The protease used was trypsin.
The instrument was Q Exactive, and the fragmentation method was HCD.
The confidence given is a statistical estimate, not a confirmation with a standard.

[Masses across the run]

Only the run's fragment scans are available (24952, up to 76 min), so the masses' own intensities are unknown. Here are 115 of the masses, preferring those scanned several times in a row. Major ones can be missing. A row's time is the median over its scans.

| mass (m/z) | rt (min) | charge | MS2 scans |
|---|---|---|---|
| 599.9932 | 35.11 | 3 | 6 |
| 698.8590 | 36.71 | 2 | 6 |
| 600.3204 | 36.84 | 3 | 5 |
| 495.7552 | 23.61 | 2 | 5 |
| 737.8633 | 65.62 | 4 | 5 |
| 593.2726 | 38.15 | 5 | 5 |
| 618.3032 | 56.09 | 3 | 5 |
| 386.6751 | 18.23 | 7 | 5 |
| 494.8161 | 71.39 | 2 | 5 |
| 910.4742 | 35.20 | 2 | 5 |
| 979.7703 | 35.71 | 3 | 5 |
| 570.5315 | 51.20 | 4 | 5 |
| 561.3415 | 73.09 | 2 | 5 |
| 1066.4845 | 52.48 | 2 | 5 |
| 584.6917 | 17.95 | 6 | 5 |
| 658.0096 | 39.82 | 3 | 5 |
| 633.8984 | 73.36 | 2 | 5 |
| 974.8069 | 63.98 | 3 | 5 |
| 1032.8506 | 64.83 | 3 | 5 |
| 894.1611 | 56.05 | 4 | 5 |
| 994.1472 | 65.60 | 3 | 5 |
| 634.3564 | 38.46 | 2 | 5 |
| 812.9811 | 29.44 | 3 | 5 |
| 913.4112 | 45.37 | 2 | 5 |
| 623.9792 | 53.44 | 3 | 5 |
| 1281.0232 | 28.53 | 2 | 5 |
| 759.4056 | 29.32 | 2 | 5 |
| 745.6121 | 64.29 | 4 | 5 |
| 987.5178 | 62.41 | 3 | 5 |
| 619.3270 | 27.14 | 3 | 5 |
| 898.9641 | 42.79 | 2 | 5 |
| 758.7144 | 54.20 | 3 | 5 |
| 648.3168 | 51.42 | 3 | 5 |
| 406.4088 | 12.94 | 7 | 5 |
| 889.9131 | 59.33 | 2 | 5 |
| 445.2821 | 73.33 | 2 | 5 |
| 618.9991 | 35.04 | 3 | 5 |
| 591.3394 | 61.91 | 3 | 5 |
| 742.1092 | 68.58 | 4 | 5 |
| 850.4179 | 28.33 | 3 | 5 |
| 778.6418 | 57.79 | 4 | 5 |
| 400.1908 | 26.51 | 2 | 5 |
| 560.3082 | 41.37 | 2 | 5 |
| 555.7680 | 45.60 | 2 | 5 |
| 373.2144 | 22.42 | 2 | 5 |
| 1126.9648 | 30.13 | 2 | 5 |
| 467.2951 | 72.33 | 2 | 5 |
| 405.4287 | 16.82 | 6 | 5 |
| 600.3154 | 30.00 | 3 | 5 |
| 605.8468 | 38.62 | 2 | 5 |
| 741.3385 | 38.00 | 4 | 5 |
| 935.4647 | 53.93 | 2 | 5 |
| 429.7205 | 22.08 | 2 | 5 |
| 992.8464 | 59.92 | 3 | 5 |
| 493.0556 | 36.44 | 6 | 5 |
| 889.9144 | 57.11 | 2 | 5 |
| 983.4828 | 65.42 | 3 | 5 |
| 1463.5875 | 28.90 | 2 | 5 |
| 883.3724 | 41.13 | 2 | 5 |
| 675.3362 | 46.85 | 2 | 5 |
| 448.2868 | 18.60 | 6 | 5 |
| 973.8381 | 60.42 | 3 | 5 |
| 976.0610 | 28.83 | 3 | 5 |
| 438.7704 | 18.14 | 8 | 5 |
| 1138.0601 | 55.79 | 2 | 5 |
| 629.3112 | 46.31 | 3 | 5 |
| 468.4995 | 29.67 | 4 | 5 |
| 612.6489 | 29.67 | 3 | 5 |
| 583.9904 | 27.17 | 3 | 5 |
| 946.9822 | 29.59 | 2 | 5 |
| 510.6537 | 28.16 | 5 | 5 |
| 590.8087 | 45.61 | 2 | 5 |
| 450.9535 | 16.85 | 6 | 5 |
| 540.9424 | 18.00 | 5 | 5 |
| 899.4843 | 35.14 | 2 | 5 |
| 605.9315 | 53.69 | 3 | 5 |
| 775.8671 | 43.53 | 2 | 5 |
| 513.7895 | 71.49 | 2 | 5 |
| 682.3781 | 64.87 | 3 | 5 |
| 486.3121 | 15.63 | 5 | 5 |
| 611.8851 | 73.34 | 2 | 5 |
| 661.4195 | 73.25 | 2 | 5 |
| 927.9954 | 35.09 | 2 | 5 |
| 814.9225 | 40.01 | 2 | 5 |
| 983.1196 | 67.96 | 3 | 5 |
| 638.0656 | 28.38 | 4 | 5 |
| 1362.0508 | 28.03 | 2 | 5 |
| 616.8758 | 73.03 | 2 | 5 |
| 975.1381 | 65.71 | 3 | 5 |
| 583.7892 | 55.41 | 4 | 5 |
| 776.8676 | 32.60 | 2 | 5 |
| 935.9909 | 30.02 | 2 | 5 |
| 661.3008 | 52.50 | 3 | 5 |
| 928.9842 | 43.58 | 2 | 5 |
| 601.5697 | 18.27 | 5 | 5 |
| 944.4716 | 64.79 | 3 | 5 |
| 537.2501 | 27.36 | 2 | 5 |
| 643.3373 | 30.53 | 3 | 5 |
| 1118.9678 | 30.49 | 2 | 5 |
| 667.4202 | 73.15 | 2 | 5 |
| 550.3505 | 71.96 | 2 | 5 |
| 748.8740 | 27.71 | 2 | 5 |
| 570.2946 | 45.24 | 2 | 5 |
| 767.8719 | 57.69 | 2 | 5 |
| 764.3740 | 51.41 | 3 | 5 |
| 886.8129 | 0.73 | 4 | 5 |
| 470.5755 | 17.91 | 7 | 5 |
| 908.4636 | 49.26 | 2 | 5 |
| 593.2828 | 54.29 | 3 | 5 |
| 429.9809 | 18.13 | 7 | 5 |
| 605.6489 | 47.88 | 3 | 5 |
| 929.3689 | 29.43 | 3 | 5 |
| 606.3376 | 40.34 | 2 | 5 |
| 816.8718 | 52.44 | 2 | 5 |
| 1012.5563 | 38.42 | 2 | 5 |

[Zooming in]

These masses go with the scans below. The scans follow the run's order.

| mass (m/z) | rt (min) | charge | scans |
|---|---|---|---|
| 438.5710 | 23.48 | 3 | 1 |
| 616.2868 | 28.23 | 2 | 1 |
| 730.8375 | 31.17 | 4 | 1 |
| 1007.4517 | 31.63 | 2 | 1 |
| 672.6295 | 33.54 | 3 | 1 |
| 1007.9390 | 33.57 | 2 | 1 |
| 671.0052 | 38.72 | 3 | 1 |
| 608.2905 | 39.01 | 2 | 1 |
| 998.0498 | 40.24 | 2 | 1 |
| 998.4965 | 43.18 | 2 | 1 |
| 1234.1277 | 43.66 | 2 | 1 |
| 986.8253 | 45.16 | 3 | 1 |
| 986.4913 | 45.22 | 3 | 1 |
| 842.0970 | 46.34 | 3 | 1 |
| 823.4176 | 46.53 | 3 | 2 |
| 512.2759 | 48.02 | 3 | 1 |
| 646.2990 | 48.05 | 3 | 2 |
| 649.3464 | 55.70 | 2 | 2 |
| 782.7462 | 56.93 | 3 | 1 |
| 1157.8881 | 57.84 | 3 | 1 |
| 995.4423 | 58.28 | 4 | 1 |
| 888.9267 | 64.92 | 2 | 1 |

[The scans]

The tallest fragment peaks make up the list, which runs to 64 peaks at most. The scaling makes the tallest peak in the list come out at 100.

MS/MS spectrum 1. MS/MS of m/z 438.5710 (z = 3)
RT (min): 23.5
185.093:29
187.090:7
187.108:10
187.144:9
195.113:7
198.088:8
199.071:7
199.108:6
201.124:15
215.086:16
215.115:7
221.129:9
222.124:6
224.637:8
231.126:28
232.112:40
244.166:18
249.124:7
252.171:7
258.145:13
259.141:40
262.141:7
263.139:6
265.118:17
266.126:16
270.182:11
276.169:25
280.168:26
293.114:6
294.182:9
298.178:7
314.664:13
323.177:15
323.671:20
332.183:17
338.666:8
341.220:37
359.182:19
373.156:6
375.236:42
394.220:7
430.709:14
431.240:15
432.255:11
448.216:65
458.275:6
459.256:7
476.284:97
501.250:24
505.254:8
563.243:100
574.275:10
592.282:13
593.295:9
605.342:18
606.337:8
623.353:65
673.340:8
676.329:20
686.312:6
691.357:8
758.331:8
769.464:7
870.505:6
Annotated peaks: y2 +TR at 276.169, y3 +V at 375.236, y4 +T at 476.284, y5 +F at 623.353, b4 at 505.254, b5 +S at 592.282, b6 +V at 691.357, y2-NH3 at 259.141, y4-H2O at 458.275, y4-NH3 at 459.256, y5-H2O at 605.342, b2-H2O at 222.124, b3-H2O at 359.182, b5-H2O at 574.275, b6-H2O at 673.340, int(KHQ) at 394.220
Best candidate: [Gln->pyro-Glu]-QKHQSVFTVTR [confident]

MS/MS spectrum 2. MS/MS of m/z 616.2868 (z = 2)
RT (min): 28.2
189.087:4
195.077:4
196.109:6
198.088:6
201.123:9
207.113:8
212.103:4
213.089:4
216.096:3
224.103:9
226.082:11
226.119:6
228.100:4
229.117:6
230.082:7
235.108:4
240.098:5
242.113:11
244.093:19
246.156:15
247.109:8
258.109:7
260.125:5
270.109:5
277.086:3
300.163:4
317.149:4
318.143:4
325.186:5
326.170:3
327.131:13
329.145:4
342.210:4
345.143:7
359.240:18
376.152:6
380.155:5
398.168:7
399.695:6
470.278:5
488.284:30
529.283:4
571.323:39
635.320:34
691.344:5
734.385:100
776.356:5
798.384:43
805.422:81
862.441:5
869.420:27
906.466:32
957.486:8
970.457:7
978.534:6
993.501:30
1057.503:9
Annotated peaks: y2 +AR at 246.156, y3 +L at 359.240, y4 +E at 488.284, y5 +M[Oxidation] at 635.320, y6 +Y at 798.384, y6++ at 399.695, y7 +A at 869.420, y9 +ST at 1057.503, y3-NH3 at 342.210, y4-H2O at 470.278, y5-CH4SO at 571.323, y6-CH4SO at 734.385, y7-CH4SO at 805.422, y8-CH4SO at 906.466, y9-CH4SO at 993.501, b3-H2O at 244.093, b4-H2O at 345.143, int(STA-H2O) at 242.113, int(STA) at 260.125
Best candidate: SSSTAYM[Oxidation]ELAR [confident]

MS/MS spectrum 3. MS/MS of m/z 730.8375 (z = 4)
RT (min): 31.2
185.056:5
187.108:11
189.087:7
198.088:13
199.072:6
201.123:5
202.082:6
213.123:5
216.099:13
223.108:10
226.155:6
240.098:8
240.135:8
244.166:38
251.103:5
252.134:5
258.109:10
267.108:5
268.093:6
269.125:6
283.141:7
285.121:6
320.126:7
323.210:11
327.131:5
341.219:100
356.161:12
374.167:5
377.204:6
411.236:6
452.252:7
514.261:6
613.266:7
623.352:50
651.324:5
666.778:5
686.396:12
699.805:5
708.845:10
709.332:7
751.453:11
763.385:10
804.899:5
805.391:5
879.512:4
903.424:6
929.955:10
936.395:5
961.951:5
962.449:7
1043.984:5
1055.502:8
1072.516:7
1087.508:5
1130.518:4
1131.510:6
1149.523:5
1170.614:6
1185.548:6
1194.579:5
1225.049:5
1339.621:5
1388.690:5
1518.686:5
Annotated peaks: y2 +PK at 244.166, y3 +P at 341.219, y6 +PGQ at 623.352, y7 +K at 751.453, y8 +Q at 879.512, y10 +YQ at 1170.614, y11 +W[Dioxidation] at 1388.690, y12++ +H at 763.385, y15++ +SYM[Oxidation] at 961.951, y18++ +SSY at 1130.518, b4 at 374.167, y2-H2O at 226.155, y3-H2O at 323.210, y4-NH3 at 452.252, y15-CH4SO++ at 929.955, b3-H2O at 269.125, b4-H2O at 356.161, int(SV) at 187.108, int(ST) at 189.087, int(SQ-H2O) at 198.088, int(SQ) at 216.099, int(SY-CO) at 223.108, int(SY) at 251.103, int(PGQ) at 283.141, int(QKPG) at 411.236, y15++ M+1 at 962.449
Best candidate: ASQSVSTSSYSYM[Oxidation]HW[Dioxidation]YQQKPGQPPK [possible]

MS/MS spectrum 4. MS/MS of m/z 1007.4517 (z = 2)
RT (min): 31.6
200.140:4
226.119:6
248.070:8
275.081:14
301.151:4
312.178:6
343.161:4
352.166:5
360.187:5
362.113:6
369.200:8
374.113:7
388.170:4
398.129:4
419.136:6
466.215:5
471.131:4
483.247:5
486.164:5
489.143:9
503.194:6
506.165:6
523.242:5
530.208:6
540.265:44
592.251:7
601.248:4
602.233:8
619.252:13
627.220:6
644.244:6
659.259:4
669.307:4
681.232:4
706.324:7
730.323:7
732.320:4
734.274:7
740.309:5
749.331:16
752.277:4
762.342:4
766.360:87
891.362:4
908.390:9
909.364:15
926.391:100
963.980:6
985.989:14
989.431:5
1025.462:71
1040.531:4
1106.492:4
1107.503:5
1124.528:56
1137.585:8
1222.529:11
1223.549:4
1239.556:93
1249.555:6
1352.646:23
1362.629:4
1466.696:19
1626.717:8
Annotated peaks: y2 +HR at 312.178, y3 +G at 369.200, y4 +N at 483.247, y5 +G at 540.265, y6 +E at 669.307, y7 +P at 766.360, y8 +C[Carbamidomethyl] at 926.391, y9 +V at 1025.462, y10 +V at 1124.528, y11 +D at 1239.556, y12 +I at 1352.646, y13 +N at 1466.696, y14 +C[Carbamidomethyl] at 1626.717, b4 at 301.151, b10 at 989.431, y4-NH3 at 466.215, y5-NH3 at 523.242, y7-NH3 at 749.331, y8-H2O at 908.390, y8-NH3 at 909.364, y10-NH3 at 1107.503, y11-NH3 at 1222.529, b3-H2O at 226.119, b6-H2O at 530.208, b7-H2O at 644.244, int(SC[Carbamidomethyl]) at 248.070, int(C[Carbamidomethyl]N) at 275.081, int(NID) at 343.161, int(SC[Carbamidomethyl]N) at 362.113, int(GSC[Carbamidomethyl]N) at 419.136, int(C[Carbamidomethyl]NID) at 503.194, int(PEGNGH) at 592.251
Best candidate: GVSGSC[Carbamidomethyl]NIDVVC[Carbamidomethyl]PEGNGHR [confident]

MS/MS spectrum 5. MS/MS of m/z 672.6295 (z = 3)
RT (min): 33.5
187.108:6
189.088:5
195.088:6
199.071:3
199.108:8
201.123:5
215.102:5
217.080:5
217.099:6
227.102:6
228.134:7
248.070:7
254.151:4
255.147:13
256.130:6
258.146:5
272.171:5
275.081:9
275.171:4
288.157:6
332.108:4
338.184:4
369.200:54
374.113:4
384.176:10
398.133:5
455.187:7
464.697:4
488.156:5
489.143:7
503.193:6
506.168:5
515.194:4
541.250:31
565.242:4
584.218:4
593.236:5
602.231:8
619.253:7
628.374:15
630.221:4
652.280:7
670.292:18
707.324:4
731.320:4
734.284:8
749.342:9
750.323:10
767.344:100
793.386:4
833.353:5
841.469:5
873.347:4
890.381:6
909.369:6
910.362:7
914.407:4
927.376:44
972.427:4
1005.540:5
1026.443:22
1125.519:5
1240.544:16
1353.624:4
Annotated peaks: y3 +GHR at 369.200, y5 +GN[Deamidated] at 541.250, y6 +E at 670.292, y7 +P at 767.344, y7++ at 384.176, y8 +C[Carbamidomethyl] at 927.376, y9 +V at 1026.443, y10 +V at 1125.519, y11 +D at 1240.544, y12 +I at 1353.624, y6-H2O at 652.280, y7-H2O at 749.342, y7-NH3 at 750.323, y8-H2O at 909.369, y8-H2O++ at 455.187, b9-NH3 at 873.347, int(VS) at 187.108, int(GH) at 195.088, int(PE-CO) at 199.108, int(DV) at 215.102, int(PE) at 227.102, int(NI) at 228.134, int(SC[Carbamidomethyl]) at 248.070, int(C[Carbamidomethyl]N) at 275.081, int(C[Carbamidomethyl]NID) at 503.193, int(PEGN[Deamidated]GH) at 593.236
Best candidate: GVSGSC[Carbamidomethyl]NIDVVC[Carbamidomethyl]PEGN[Deamidated]GHR isolated at M+1 [probable]

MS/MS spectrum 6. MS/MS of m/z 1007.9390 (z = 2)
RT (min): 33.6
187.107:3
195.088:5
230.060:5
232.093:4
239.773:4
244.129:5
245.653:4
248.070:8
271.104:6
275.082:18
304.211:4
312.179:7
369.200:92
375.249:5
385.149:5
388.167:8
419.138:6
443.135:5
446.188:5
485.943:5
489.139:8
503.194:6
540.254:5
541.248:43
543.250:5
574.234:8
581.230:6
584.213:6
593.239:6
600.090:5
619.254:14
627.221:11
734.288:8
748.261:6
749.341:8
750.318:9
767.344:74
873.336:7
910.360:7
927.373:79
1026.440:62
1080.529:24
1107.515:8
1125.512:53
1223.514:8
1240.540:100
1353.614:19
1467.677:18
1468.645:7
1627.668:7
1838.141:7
Compared with scan 4, this peptide measures about 0.97 Da heavier. Recurring here: scan 4's y2 and y3. Moved by the same mass: scan 4's y5 to 541.248, y7 to 767.344, y8 to 927.373, y9 to 1026.440, y10 to 1125.512.
Annotated peaks: y2 +HR at 312.179, y3 +G at 369.200, y5 +GN[Deamidated] at 541.248, y7 +PE at 767.344, y8 +C[Carbamidomethyl] at 927.373, y9 +V at 1026.440, y10 +V at 1125.512, y11 +D at 1240.540, y12 +I at 1353.614, y13 +N at 1467.677, b3 +GVS at 244.129, y7-H2O at 749.341, y7-NH3 at 750.318, y11-NH3 at 1223.514, b9-NH3 at 873.336, int(VS) at 187.107, int(GH) at 195.088, int(SC[Carbamidomethyl]-H2O) at 230.060, int(SGS) at 232.093, int(SC[Carbamidomethyl]) at 248.070, int(C[Carbamidomethyl]N) at 275.082, int(C[Carbamidomethyl]NI) at 388.167, int(GSC[Carbamidomethyl]N) at 419.138, int(C[Carbamidomethyl]NID) at 503.194
Best candidate: GVSGSC[Carbamidomethyl]NIDVVC[Carbamidomethyl]PEGN[Deamidated]GHR [confident]

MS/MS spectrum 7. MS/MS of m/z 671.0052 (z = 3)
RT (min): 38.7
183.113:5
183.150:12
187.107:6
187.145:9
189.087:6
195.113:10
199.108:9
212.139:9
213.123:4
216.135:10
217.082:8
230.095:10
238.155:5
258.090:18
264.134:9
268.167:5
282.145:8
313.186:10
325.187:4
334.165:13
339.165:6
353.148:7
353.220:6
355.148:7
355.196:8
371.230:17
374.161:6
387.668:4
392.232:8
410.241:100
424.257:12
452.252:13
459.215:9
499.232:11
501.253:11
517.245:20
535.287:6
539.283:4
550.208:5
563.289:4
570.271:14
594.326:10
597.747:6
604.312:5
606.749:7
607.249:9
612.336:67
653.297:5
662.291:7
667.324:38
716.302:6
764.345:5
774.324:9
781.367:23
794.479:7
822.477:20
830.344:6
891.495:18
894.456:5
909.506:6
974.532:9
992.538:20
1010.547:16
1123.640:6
Annotated peaks: y4 at 517.245, y6 +PC[Carbamidomethyl] at 774.324, y6++ at 387.668, b3 +KLE at 371.230, b6 +PSG at 612.336, b7++ +P at 355.196, b8 +I at 822.477, b9 +S at 909.506, b10 +T at 1010.547, b11 +I at 1123.640, y4-H2O at 499.232, b3-H2O at 353.220, b6-H2O at 594.326, b9-H2O at 891.495, b10-H2O at 992.538, a8 at 794.479, int(GPI) at 268.167, int(INP) at 325.187, int(PSGP) at 339.165, int(PSGPI) at 452.252, int(PSGPIS) at 539.283
Best candidate: KLEPSGPISTINPC[Carbamidomethyl]P[Oxidation]PC[Carbamidomethyl]K [unlikely]; alternatively KLEPSGPISTINPC[Carbamidomethyl]PP[Oxidation]C[Carbamidomethyl]K [unlikely]

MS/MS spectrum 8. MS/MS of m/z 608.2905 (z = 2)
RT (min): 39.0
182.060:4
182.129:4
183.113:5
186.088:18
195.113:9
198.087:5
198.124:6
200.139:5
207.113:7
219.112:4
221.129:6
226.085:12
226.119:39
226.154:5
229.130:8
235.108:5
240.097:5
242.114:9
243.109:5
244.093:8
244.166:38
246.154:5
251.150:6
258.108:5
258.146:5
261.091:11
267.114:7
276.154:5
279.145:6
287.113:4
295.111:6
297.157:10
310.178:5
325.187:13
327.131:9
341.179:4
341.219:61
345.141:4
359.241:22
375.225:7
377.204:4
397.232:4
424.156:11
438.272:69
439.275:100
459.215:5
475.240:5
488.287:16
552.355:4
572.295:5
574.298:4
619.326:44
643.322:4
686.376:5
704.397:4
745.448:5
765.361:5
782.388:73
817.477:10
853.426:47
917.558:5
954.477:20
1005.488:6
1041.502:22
Against scan 2, the neutral mass is about 15.99 Da lighter. Recurring here: that scan's y2, y3 and y4. Shifted by that mass: that scan's y5 to 619.326, y6 to 782.388, y7 to 853.426, y9 to 1041.502.
Annotated peaks: y2 +AR at 246.154, y3 +L at 359.241, y4 +E at 488.287, y5 +M at 619.326, y6 +Y at 782.388, y7 +A at 853.426, y8 +T at 954.477, y9 +S at 1041.502, y2-NH3 at 229.130, y6-NH3 at 765.361, b3-H2O at 244.093, b4-H2O at 345.141, int(YME) at 424.156
Best candidate: SSSTAYMELAR [confident]

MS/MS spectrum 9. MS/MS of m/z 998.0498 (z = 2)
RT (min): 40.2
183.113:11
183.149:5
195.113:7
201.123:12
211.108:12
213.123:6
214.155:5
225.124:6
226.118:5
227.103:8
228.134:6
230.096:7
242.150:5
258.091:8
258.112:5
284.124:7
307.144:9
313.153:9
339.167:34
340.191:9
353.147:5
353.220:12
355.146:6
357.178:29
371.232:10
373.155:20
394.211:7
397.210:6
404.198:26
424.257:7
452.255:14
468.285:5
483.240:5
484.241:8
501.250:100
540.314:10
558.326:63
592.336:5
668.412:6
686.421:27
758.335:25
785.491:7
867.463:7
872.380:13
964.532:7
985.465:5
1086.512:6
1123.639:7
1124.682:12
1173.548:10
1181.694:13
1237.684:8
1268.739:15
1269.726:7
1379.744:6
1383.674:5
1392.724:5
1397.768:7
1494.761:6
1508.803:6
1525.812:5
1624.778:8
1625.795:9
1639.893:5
Annotated peaks: y6 at 558.326, y7 +K at 686.421, y8 +V at 785.491, y12 at 1181.694, y14 +ES at 1397.768, b3 +EVQ at 357.178, y6-H2O at 540.314, y7-H2O at 668.412, y15-NH3 at 1508.803, b2-H2O at 211.108, b3-H2O at 339.167, b4-H2O at 452.255, a2 at 201.123, int(PGA) at 226.118, int(GPE) at 284.124, int(PGAS) at 313.153, int(GPEL) at 397.210
Best candidate: EVQLQESGPELVKPGASVK [probable]
Probably co-isolated: KLEPSGPISTINPC[Carbamidomethyl]PPC[Carbamidomethyl]K, charge 2, m/z 998.01; its peaks: y2 at 307.144, b3 at 371.232, y3 at 404.198, b4 at 468.285, y4 at 501.250, y6 at 758.335, y7 at 872.380, y8 at 985.465, y9 at 1086.512, b11 at 1123.639, y10 at 1173.548, b12 at 1237.684, y12 at 1383.674, b14 at 1494.761, y15 at 1624.778

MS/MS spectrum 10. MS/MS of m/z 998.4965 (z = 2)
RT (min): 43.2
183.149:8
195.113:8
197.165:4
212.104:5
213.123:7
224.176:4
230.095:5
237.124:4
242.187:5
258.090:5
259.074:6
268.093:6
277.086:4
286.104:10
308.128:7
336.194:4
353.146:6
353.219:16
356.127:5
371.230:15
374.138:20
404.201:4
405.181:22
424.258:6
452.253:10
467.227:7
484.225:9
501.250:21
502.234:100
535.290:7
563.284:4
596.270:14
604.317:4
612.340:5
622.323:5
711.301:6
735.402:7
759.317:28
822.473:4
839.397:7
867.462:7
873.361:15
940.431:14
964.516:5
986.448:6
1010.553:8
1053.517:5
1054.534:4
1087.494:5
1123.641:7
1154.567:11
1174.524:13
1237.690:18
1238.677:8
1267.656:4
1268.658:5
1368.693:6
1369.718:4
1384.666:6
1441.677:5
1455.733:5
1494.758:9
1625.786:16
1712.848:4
Annotated peaks: -
Best candidate: no confident match

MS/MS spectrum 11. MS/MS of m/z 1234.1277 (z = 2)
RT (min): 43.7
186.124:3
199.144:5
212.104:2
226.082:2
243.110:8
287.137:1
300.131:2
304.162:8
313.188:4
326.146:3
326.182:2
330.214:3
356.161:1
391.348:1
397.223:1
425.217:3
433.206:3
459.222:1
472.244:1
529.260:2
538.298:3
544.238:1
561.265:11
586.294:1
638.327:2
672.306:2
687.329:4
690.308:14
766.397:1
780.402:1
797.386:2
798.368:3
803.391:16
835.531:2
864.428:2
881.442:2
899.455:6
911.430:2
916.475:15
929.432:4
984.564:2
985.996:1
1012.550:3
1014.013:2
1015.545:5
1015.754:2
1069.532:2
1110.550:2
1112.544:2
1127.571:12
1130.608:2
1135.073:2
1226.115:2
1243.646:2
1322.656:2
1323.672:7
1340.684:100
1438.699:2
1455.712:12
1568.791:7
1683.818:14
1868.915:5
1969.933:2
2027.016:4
Annotated peaks: y2 +ER at 304.162, y3 +E at 433.206, y4 +Q at 561.265, y5 +E at 690.308, y6 +I at 803.391, y7 +I at 916.475, y8 +V at 1015.545, y11 +PNN at 1340.684, y12 +D at 1455.712, y13 +L at 1568.791, y14 +D at 1683.818, y18 at 2027.016, y18++ at 1014.013, b2 +VV at 199.144, b3 +N at 313.188, b9 at 899.455, b10 +L at 1012.550, b11 +D at 1127.571, y2-NH3 at 287.137, y4-NH3 at 544.238, y19-NH3++ at 1069.532, b7-H2O at 638.327, b9-H2O at 881.442, b11-NH3 at 1110.550, int(GK) at 186.124, int(PN) at 212.104, int(NQ) at 243.110, int(NQG) at 300.131, int(PNN) at 326.146, int(PNNV) at 425.217, int(KDLD) at 472.244, int(PNNVI) at 538.298
Best candidate: VVNQGTGKDLDPNNVIIEQEER [confident]

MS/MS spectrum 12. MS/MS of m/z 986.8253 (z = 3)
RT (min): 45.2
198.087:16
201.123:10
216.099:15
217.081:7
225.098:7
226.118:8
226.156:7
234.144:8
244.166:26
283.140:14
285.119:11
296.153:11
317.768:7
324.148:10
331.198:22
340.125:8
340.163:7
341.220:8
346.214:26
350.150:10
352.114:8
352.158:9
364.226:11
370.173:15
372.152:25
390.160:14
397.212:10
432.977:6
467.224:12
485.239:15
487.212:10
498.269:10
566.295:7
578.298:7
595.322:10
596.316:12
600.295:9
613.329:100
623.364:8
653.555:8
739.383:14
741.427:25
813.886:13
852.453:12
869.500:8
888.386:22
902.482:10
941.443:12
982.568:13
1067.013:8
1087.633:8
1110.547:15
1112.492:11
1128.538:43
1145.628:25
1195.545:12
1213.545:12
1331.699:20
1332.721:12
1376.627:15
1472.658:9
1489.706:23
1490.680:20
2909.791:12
Annotated peaks: y2 +PK at 244.166, y3 +S at 331.198, y6 +PGQ at 613.329, y7 +K at 741.427, y8 +Q at 869.500, y9 +L at 982.568, y10 +Y at 1145.628, y11 +W at 1331.699, b4 at 390.160, b7 +LVH at 739.383, b9 +SN[Deamidated] at 941.443, b11 +GN at 1112.492, b12 +T at 1213.545, b13 +Y at 1376.627, b14 +L at 1489.706, b15++ +H at 813.886, y2-H2O at 226.156, y5-H2O at 498.269, y6-H2O at 595.322, y8-NH3 at 852.453, b3-H2O at 285.119, b4-H2O at 372.152, b5-H2O at 485.239, b12-H2O at 1195.545, b14-NH3 at 1472.658, int(SQ-H2O) at 198.087, int(SL) at 201.123, int(SQ) at 216.099, int(HS) at 225.098, int(PGQ) at 283.140, int(HW-CO) at 296.153, int(HW) at 324.148, int(HSN[Deamidated]) at 340.125, int(WY) at 350.150, int(PGQS) at 370.173, int(PGQSP) at 467.224, int(HWY) at 487.212, int(YLHW) at 600.295
Best candidate: SSQSLVHSN[Deamidated]GNTYLHWYLQKPGQSPK isolated at M+1 [probable]

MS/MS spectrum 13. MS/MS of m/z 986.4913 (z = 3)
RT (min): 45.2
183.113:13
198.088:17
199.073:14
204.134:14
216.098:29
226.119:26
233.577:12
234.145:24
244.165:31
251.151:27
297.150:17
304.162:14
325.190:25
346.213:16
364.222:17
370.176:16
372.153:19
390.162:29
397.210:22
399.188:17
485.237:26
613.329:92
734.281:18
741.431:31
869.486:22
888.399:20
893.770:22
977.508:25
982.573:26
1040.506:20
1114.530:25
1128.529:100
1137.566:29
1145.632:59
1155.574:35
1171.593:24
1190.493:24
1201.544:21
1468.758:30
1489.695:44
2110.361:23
Annotated peaks: y2 +PK at 244.165, y6 at 613.329, y7 +K at 741.431, y8 +Q at 869.486, y9 +L at 982.573, y10 +Y at 1145.632, y12 +HW at 1468.758, b4 at 390.162, b14 at 1489.695, b4-H2O at 372.153, b5-H2O at 485.237
Best candidate: SSQSLVHSN[Deamidated]GNTYLHWYLQKPGQSPK [likely]; alternatively SSQSLVHSNGN[Deamidated]TYLHWYLQKPGQSPK [unlikely]

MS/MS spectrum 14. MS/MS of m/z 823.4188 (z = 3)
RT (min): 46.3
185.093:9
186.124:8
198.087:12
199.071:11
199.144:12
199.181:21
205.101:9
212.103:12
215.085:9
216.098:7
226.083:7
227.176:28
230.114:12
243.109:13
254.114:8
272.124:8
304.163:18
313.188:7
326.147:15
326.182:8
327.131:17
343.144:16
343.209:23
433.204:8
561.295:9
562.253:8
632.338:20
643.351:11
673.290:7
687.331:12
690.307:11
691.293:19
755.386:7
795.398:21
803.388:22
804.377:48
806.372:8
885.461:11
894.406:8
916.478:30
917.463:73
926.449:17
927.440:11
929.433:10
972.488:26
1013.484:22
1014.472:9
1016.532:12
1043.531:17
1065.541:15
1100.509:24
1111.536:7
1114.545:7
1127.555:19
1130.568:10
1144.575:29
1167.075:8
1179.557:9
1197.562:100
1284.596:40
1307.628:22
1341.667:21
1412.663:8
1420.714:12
Relative to scan 11, this peptide measures about 0.99 Da heavier. The peaks in common include that scan's b2, b3, y2 and y3. Shifted by that mass: that scan's y4 to 562.253, y5 to 691.293, y6 to 804.377, y7 to 917.463, y8 to 1016.532.
Annotated peaks: y2 +ER at 304.163, y3 +E at 433.204, y4 +Q[Deamidated] at 562.253, y5 +E at 691.293, y6 +I at 804.377, y7 +I at 917.463, y8 +V at 1016.532, y9 +N at 1130.568, y11 +PN at 1341.667, b2 +VV at 199.144, b3 +N at 313.188, y5-H2O at 673.290, y16-H2O++ at 926.449, int(GTG-H2O) at 198.087, int(GTG) at 216.098, int(PNN) at 326.147, int(DPN) at 327.131
Best candidate: VVNQGTGKDLDPNNVIIEQ[Deamidated]EER [confident]

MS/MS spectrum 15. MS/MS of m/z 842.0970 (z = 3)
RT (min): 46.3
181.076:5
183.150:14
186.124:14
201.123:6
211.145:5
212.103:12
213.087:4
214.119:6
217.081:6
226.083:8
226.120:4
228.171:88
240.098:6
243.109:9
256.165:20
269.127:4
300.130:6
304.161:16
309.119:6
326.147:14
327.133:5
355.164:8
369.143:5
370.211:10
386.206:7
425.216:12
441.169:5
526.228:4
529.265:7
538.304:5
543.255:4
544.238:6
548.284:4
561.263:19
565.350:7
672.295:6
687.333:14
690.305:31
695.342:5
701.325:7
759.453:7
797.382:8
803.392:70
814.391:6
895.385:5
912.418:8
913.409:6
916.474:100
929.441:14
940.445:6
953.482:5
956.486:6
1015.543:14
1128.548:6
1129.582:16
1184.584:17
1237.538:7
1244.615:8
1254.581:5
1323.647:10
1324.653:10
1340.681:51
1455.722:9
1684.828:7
Relative to scan 11, the neutral mass is about 57.03 Da heavier. The peaks in common include scan 11's y2, y4, y5, y6, y7, y8, y11 and y12. Moved by the same mass: that scan's b2 to 256.165, b3 to 370.211, b9 to 956.486, b11 to 1184.584.
Annotated peaks: y2 +ER at 304.161, y4 +QE at 561.263, y5 +E at 690.305, y6 +I at 803.392, y7 +I at 916.474, y8 +V at 1015.543, y9 +N at 1129.582, y11 +PN at 1340.681, y12 +D at 1455.722, b2 +[Carbamidomethyl]-VV at 256.165, b3 +N at 370.211, b9 at 956.486, b11 +LD at 1184.584, y4-H2O at 543.255, y4-NH3 at 544.238, y5-H2O at 672.295, y11-NH3 at 1323.647, b7-H2O at 695.342, a2 at 228.171, int(GK) at 186.124, int(PN) at 212.103, int(DP) at 213.087, int(VN) at 214.119, int(NQ) at 243.109, int(NQG) at 300.130, int(PNN) at 326.147, int(PNNV) at 425.216, y11-NH3 M+1 at 1324.653
Best candidate: [Carbamidomethyl]-VVNQGTGKDLDPNNVIIEQEER [likely]

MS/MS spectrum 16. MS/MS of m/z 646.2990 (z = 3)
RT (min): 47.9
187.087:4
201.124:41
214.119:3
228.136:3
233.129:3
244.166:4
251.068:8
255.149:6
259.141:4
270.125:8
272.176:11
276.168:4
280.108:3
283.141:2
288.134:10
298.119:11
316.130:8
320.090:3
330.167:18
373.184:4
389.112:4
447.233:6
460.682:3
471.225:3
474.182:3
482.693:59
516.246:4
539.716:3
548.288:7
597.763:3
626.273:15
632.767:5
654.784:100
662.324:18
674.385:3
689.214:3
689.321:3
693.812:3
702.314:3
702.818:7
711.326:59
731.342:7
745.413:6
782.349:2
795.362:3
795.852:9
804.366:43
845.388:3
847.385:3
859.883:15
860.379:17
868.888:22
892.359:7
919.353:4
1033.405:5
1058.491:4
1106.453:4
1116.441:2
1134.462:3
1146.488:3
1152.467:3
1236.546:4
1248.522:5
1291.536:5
Annotated peaks: y10++ at 626.273, y11++ +G at 654.784, y12++ +I at 711.326, y13++ +W at 804.366, y14++ +E at 868.888, b2 +SL at 201.124, b3 +E at 330.167, b4 +W at 516.246, y11-NH3 at 1291.536, y12-H2O++ at 702.314, y12-NH3++ at 702.818, y13-H2O++ at 795.362, y13-NH3++ at 795.852, y14-H2O++ at 859.883, y14-NH3++ at 860.379, int(EW-CO) at 288.134, int(EW-H2O) at 298.119, int(EW) at 316.130
Best candidate: SLEWIGNFHPYN[Deamidated]DDTK [possible]; alternatively SLEWIGN[Deamidated]FHPYNDDTK [unlikely]

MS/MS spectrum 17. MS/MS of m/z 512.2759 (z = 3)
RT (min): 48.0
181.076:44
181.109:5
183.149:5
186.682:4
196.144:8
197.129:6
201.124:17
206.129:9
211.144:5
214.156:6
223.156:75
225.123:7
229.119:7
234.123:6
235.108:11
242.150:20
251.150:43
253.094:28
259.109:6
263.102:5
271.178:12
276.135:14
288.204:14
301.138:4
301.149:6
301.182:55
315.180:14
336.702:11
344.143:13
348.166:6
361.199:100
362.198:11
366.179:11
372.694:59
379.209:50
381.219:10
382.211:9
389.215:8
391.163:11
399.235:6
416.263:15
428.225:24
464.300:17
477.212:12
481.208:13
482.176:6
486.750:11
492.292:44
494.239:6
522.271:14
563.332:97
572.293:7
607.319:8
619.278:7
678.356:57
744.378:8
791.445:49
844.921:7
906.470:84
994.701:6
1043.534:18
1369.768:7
Annotated peaks: y2 +IR at 288.204, y3 +Q at 416.263, y4 +F at 563.332, y5 +D at 678.356, y6 +L at 791.445, y7 +D at 906.470, y8 +H at 1043.534, y8++ at 522.271, b2 +HI at 251.150, b3 +Q at 379.209, b4 +L at 492.292, b5++ +H at 315.180, b6 +D at 744.378, b6++ at 372.694, b8++ +LD at 486.750, y2-NH3 at 271.178, y3-NH3 at 399.235, b3-H2O at 361.199, a2 at 223.156, a4 at 464.300, int(DL-CO) at 201.124, int(IQ-CO) at 214.156, int(DL) at 229.119, int(DF-CO) at 235.108, int(IQ) at 242.150, int(HD) at 253.094, int(DF) at 263.102, int(FQ) at 276.135, int(LHD) at 366.179, int(DFQ) at 391.163, int(HDLD) at 481.208, int(QLHD) at 494.239
Best candidate: HIQLHDLDFQIR [confident]

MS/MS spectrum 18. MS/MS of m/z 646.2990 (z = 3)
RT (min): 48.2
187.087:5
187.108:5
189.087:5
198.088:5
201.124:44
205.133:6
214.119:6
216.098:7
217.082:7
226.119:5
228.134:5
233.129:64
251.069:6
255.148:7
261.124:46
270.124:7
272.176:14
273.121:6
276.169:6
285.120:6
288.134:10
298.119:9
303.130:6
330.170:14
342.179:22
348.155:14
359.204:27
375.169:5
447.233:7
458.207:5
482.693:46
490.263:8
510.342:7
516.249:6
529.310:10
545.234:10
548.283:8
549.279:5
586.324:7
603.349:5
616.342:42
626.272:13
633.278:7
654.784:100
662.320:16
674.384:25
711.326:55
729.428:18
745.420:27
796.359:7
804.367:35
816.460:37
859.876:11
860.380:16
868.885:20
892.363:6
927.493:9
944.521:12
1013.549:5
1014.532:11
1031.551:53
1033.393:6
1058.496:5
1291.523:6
Annotated peaks: y10++ at 626.272, y11++ +G at 654.784, y12++ +I at 711.326, y13++ +W at 804.367, y14++ +E at 868.885, b2 +SL at 201.124, b3 +E at 330.170, b4 +W at 516.249, y11-NH3 at 1291.523, y14-H2O++ at 859.876, y14-NH3++ at 860.380
Best candidate: SLEWIGNFHPYN[Deamidated]DDTK [possible]; alternatively SLEWIGN[Deamidated]FHPYNDDTK [unlikely]

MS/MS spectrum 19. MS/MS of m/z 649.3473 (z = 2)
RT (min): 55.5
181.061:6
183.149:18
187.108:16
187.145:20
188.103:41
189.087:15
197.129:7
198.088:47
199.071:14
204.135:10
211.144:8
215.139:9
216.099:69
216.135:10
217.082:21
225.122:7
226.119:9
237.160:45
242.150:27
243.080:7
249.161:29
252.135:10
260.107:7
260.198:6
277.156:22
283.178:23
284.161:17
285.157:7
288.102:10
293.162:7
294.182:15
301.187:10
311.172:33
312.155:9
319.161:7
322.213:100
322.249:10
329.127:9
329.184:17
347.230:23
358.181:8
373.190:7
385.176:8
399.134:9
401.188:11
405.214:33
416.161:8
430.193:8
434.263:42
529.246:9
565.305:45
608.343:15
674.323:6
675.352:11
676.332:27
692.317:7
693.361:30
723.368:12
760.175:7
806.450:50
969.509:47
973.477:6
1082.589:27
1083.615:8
Annotated peaks: y2 +LK at 260.198, y3 +S at 347.230, y4 +S at 434.263, y5 +M at 565.305, y6 +Q at 693.361, y7 +L at 806.450, y8 +Y at 969.509, y9 +L at 1082.589, b2 +NT at 216.099, b3 +L at 329.184, y6-H2O at 675.352, y6-NH3 at 676.332, b2-H2O at 198.088, b2-NH3 at 199.071, b3-H2O at 311.172, b3-NH3 at 312.155, a2 at 188.103, a3 at 301.187, int(TL-CO) at 187.145, int(TL-H2O) at 197.129, int(TL) at 215.139, int(LQ) at 242.150, int(LY-CO) at 249.161, int(QM) at 260.107, int(LY) at 277.156, int(LQM) at 373.190, int(YLQ) at 405.214
Best candidate: NTLYLQMSSLK [confident]

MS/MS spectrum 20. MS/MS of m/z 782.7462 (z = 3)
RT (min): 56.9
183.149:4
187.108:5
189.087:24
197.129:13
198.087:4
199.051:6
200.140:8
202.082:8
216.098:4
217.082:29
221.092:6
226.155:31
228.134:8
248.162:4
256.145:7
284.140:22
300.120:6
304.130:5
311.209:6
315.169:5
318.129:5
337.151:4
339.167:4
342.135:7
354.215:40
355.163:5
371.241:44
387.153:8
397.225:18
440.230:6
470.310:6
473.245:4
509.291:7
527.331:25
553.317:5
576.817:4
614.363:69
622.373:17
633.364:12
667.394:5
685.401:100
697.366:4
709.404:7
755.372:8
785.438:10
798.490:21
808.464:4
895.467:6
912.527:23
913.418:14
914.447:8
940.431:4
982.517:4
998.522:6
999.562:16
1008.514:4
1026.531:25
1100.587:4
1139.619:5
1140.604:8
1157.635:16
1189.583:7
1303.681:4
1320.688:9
Annotated peaks: y3 +PVR at 371.241, y4 +V at 470.310, y5 +G at 527.331, y6 +S at 614.363, y7 +A at 685.401, y8 +L at 798.490, y9 +N at 912.527, y10 +S at 999.562, y12 +GT at 1157.635, y13 +Y at 1320.688, b2 +SE at 217.082, b3 +T at 318.129, b9 at 1026.531, b10 +Y at 1189.583, y3-NH3 at 354.215, y7-H2O at 667.394, y12-H2O at 1139.619, y12-NH3 at 1140.604, y13-NH3 at 1303.681, b3-H2O at 300.120, b4-H2O at 387.153, b9-H2O at 1008.514, a2 at 189.087, int(VP) at 197.129, int(ASG-H2O) at 198.087, int(NL-CO) at 200.140, int(SN) at 202.082, int(ASG) at 216.098, int(YG) at 221.092, int(PK) at 226.155, int(NL) at 228.134, int(PW-CO) at 256.145, int(PW) at 284.140, int(SNL) at 315.169, int(PWI) at 397.225, int(PKPW) at 509.291, int(PKPWI) at 622.373, int(PKPWIY) at 785.438
Best candidate: SETSPKPWIYGTSNLASGVPVR [confident]

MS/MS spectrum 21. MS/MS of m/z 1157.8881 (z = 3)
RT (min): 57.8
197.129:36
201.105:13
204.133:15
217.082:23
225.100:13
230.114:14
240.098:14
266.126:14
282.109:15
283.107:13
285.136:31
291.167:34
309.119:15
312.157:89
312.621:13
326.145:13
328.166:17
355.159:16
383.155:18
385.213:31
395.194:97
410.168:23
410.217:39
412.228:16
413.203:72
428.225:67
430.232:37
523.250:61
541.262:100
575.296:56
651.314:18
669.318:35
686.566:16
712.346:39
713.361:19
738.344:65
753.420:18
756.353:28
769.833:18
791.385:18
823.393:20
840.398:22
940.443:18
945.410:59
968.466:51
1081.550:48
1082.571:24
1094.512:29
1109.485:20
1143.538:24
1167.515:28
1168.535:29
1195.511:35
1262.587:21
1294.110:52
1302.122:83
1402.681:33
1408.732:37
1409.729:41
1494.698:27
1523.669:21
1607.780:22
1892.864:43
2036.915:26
Annotated peaks: y2 +GK at 204.133, y3 +S at 291.167, y4 +H at 428.225, y5 +F at 575.296, y6 +H at 712.346, y7 +Q at 840.398, y9 +GA at 968.466, y10 +L at 1081.550, y13 +PMV at 1408.732, y23++ at 1302.122, b2 +[Delta:H(2)C(2)]-LG at 197.129, b3 +D at 312.157, b4 +T at 413.203, b5 +Q at 541.262, b6 +Q at 669.318, b7 +S at 756.353, y4-H2O at 410.217, y7-NH3 at 823.393, y19-H2O++ at 1094.512, b4-H2O at 395.194, b5-H2O at 523.250, b6-H2O at 651.314, b7-H2O at 738.344, int(DT) at 217.082, int(HS) at 225.100, int(TQ) at 230.114, int(QH) at 266.126, int(HF) at 285.136, int(PMV) at 328.166, y13 M+1 at 1409.729
Best candidate: [Delta:H(2)C(2)]-LGDTQQSIPGNEERFDSYPMVLGAQHFHSGK [probable]

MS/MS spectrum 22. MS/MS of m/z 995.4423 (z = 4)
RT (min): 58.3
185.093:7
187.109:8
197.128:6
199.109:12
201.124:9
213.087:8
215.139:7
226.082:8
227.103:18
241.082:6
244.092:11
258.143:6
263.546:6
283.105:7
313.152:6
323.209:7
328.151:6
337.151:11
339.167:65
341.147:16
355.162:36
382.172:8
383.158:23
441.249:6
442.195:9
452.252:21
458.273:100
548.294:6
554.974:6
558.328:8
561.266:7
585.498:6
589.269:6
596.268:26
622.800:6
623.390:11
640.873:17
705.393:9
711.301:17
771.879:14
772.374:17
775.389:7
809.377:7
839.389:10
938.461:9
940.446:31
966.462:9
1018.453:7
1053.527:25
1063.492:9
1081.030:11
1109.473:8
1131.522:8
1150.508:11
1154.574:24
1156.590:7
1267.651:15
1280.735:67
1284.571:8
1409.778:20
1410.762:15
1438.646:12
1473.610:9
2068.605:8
Annotated peaks: y4 at 458.273, y7 +TTD at 775.389, y8 +Y at 938.461, y10 +WC[Carbamidomethyl] at 1284.571, y12 +GP at 1438.646, y14+++ +DK at 561.266, b2 +TP at 199.109, b3 +E at 328.151, b4 +N at 442.195, b5 +F at 589.269, y4-NH3 at 441.249, int(DAG) at 244.092, int(PEN) at 341.147
Best candidate: TPENFPDAGLEM[Oxidation]NYC[Carbamidomethyl]RNPDGDKGPWC[Carbamidomethyl]YTTDPSVR isolated at M+3 [likely]

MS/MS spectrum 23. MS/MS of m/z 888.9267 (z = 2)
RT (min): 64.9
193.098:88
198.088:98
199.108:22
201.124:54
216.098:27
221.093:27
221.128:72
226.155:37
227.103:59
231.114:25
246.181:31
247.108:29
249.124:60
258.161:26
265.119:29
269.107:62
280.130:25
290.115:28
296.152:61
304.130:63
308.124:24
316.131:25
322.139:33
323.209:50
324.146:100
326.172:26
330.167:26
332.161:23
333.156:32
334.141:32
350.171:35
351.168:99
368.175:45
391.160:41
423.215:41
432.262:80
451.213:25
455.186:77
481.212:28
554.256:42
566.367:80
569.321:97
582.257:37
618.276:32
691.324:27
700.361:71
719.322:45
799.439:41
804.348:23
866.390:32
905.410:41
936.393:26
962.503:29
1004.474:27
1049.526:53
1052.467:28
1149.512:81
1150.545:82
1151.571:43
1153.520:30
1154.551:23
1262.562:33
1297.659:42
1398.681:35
Annotated peaks: y2 +VK at 246.181, y3 +W at 432.262, y4 +H at 569.321, y5 +M at 700.361, y6 +V at 799.439, y7 +Y at 962.503, y8 +S at 1049.526, y11 +TFT at 1398.681, b3 +ASG at 216.098, b3-H2O at 198.088, int(SGY-H2O) at 290.115, int(GYT-H2O) at 304.130, int(SGY) at 308.124, int(GYT) at 322.139, int(TFT-H2O) at 332.161, int(TFT) at 350.171, int(VMH) at 368.175, int(HWV) at 423.215, int(MHW) at 455.186, int(SYVM) at 481.212, int(VMHW) at 554.256
Best candidate: ASGYTFTSYVMHWVK [confident]

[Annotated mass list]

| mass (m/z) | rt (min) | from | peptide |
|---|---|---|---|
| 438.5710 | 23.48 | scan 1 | [Gln->pyro-Glu]-QKHQSVFTVTR |
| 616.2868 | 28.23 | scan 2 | SSSTAYM[Oxidation]ELAR |
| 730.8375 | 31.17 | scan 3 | ASQSVSTSSYSYM[Oxidation]HW[Dioxidation]YQQKPGQPPK (only a guess) |
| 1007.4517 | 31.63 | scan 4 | GVSGSC[Carbamidomethyl]NIDVVC[Carbamidomethyl]PEGNGHR |
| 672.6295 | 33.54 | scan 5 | GVSGSC[Carbamidomethyl]NIDVVC[Carbamidomethyl]PEGN[Deamidated]GHR isolated at M+1 |
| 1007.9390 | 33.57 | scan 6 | GVSGSC[Carbamidomethyl]NIDVVC[Carbamidomethyl]PEGN[Deamidated]GHR |
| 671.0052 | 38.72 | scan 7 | KLEPSGPISTINPC[Carbamidomethyl]P[Oxidation]PC[Carbamidomethyl]K (only a guess) |
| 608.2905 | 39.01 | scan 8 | SSSTAYMELAR |
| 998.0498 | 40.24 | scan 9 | EVQLQESGPELVKPGASVK |
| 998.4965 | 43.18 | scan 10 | unassigned |
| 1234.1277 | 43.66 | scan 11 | VVNQGTGKDLDPNNVIIEQEER |
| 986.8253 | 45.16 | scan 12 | SSQSLVHSN[Deamidated]GNTYLHWYLQKPGQSPK isolated at M+1 |
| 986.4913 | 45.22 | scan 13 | SSQSLVHSN[Deamidated]GNTYLHWYLQKPGQSPK (uncertain) |
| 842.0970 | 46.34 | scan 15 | [Carbamidomethyl]-VVNQGTGKDLDPNNVIIEQEER (uncertain) |
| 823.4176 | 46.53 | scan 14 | VVNQGTGKDLDPNNVIIEQ[Deamidated]EER |
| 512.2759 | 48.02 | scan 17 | HIQLHDLDFQIR |
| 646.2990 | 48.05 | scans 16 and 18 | SLEWIGNFHPYN[Deamidated]DDTK (uncertain) |
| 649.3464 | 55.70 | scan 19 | NTLYLQMSSLK |
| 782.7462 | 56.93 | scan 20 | SETSPKPWIYGTSNLASGVPVR |
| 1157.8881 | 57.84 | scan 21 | [Delta:H(2)C(2)]-LGDTQQSIPGNEERFDSYPMVLGAQHFHSGK |
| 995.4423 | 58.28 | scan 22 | TPENFPDAGLEM[Oxidation]NYC[Carbamidomethyl]RNPDGDKGPWC[Carbamidomethyl]YTTDPSVR isolated at M+3 (uncertain) |
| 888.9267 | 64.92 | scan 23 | ASGYTFTSYVMHWVK |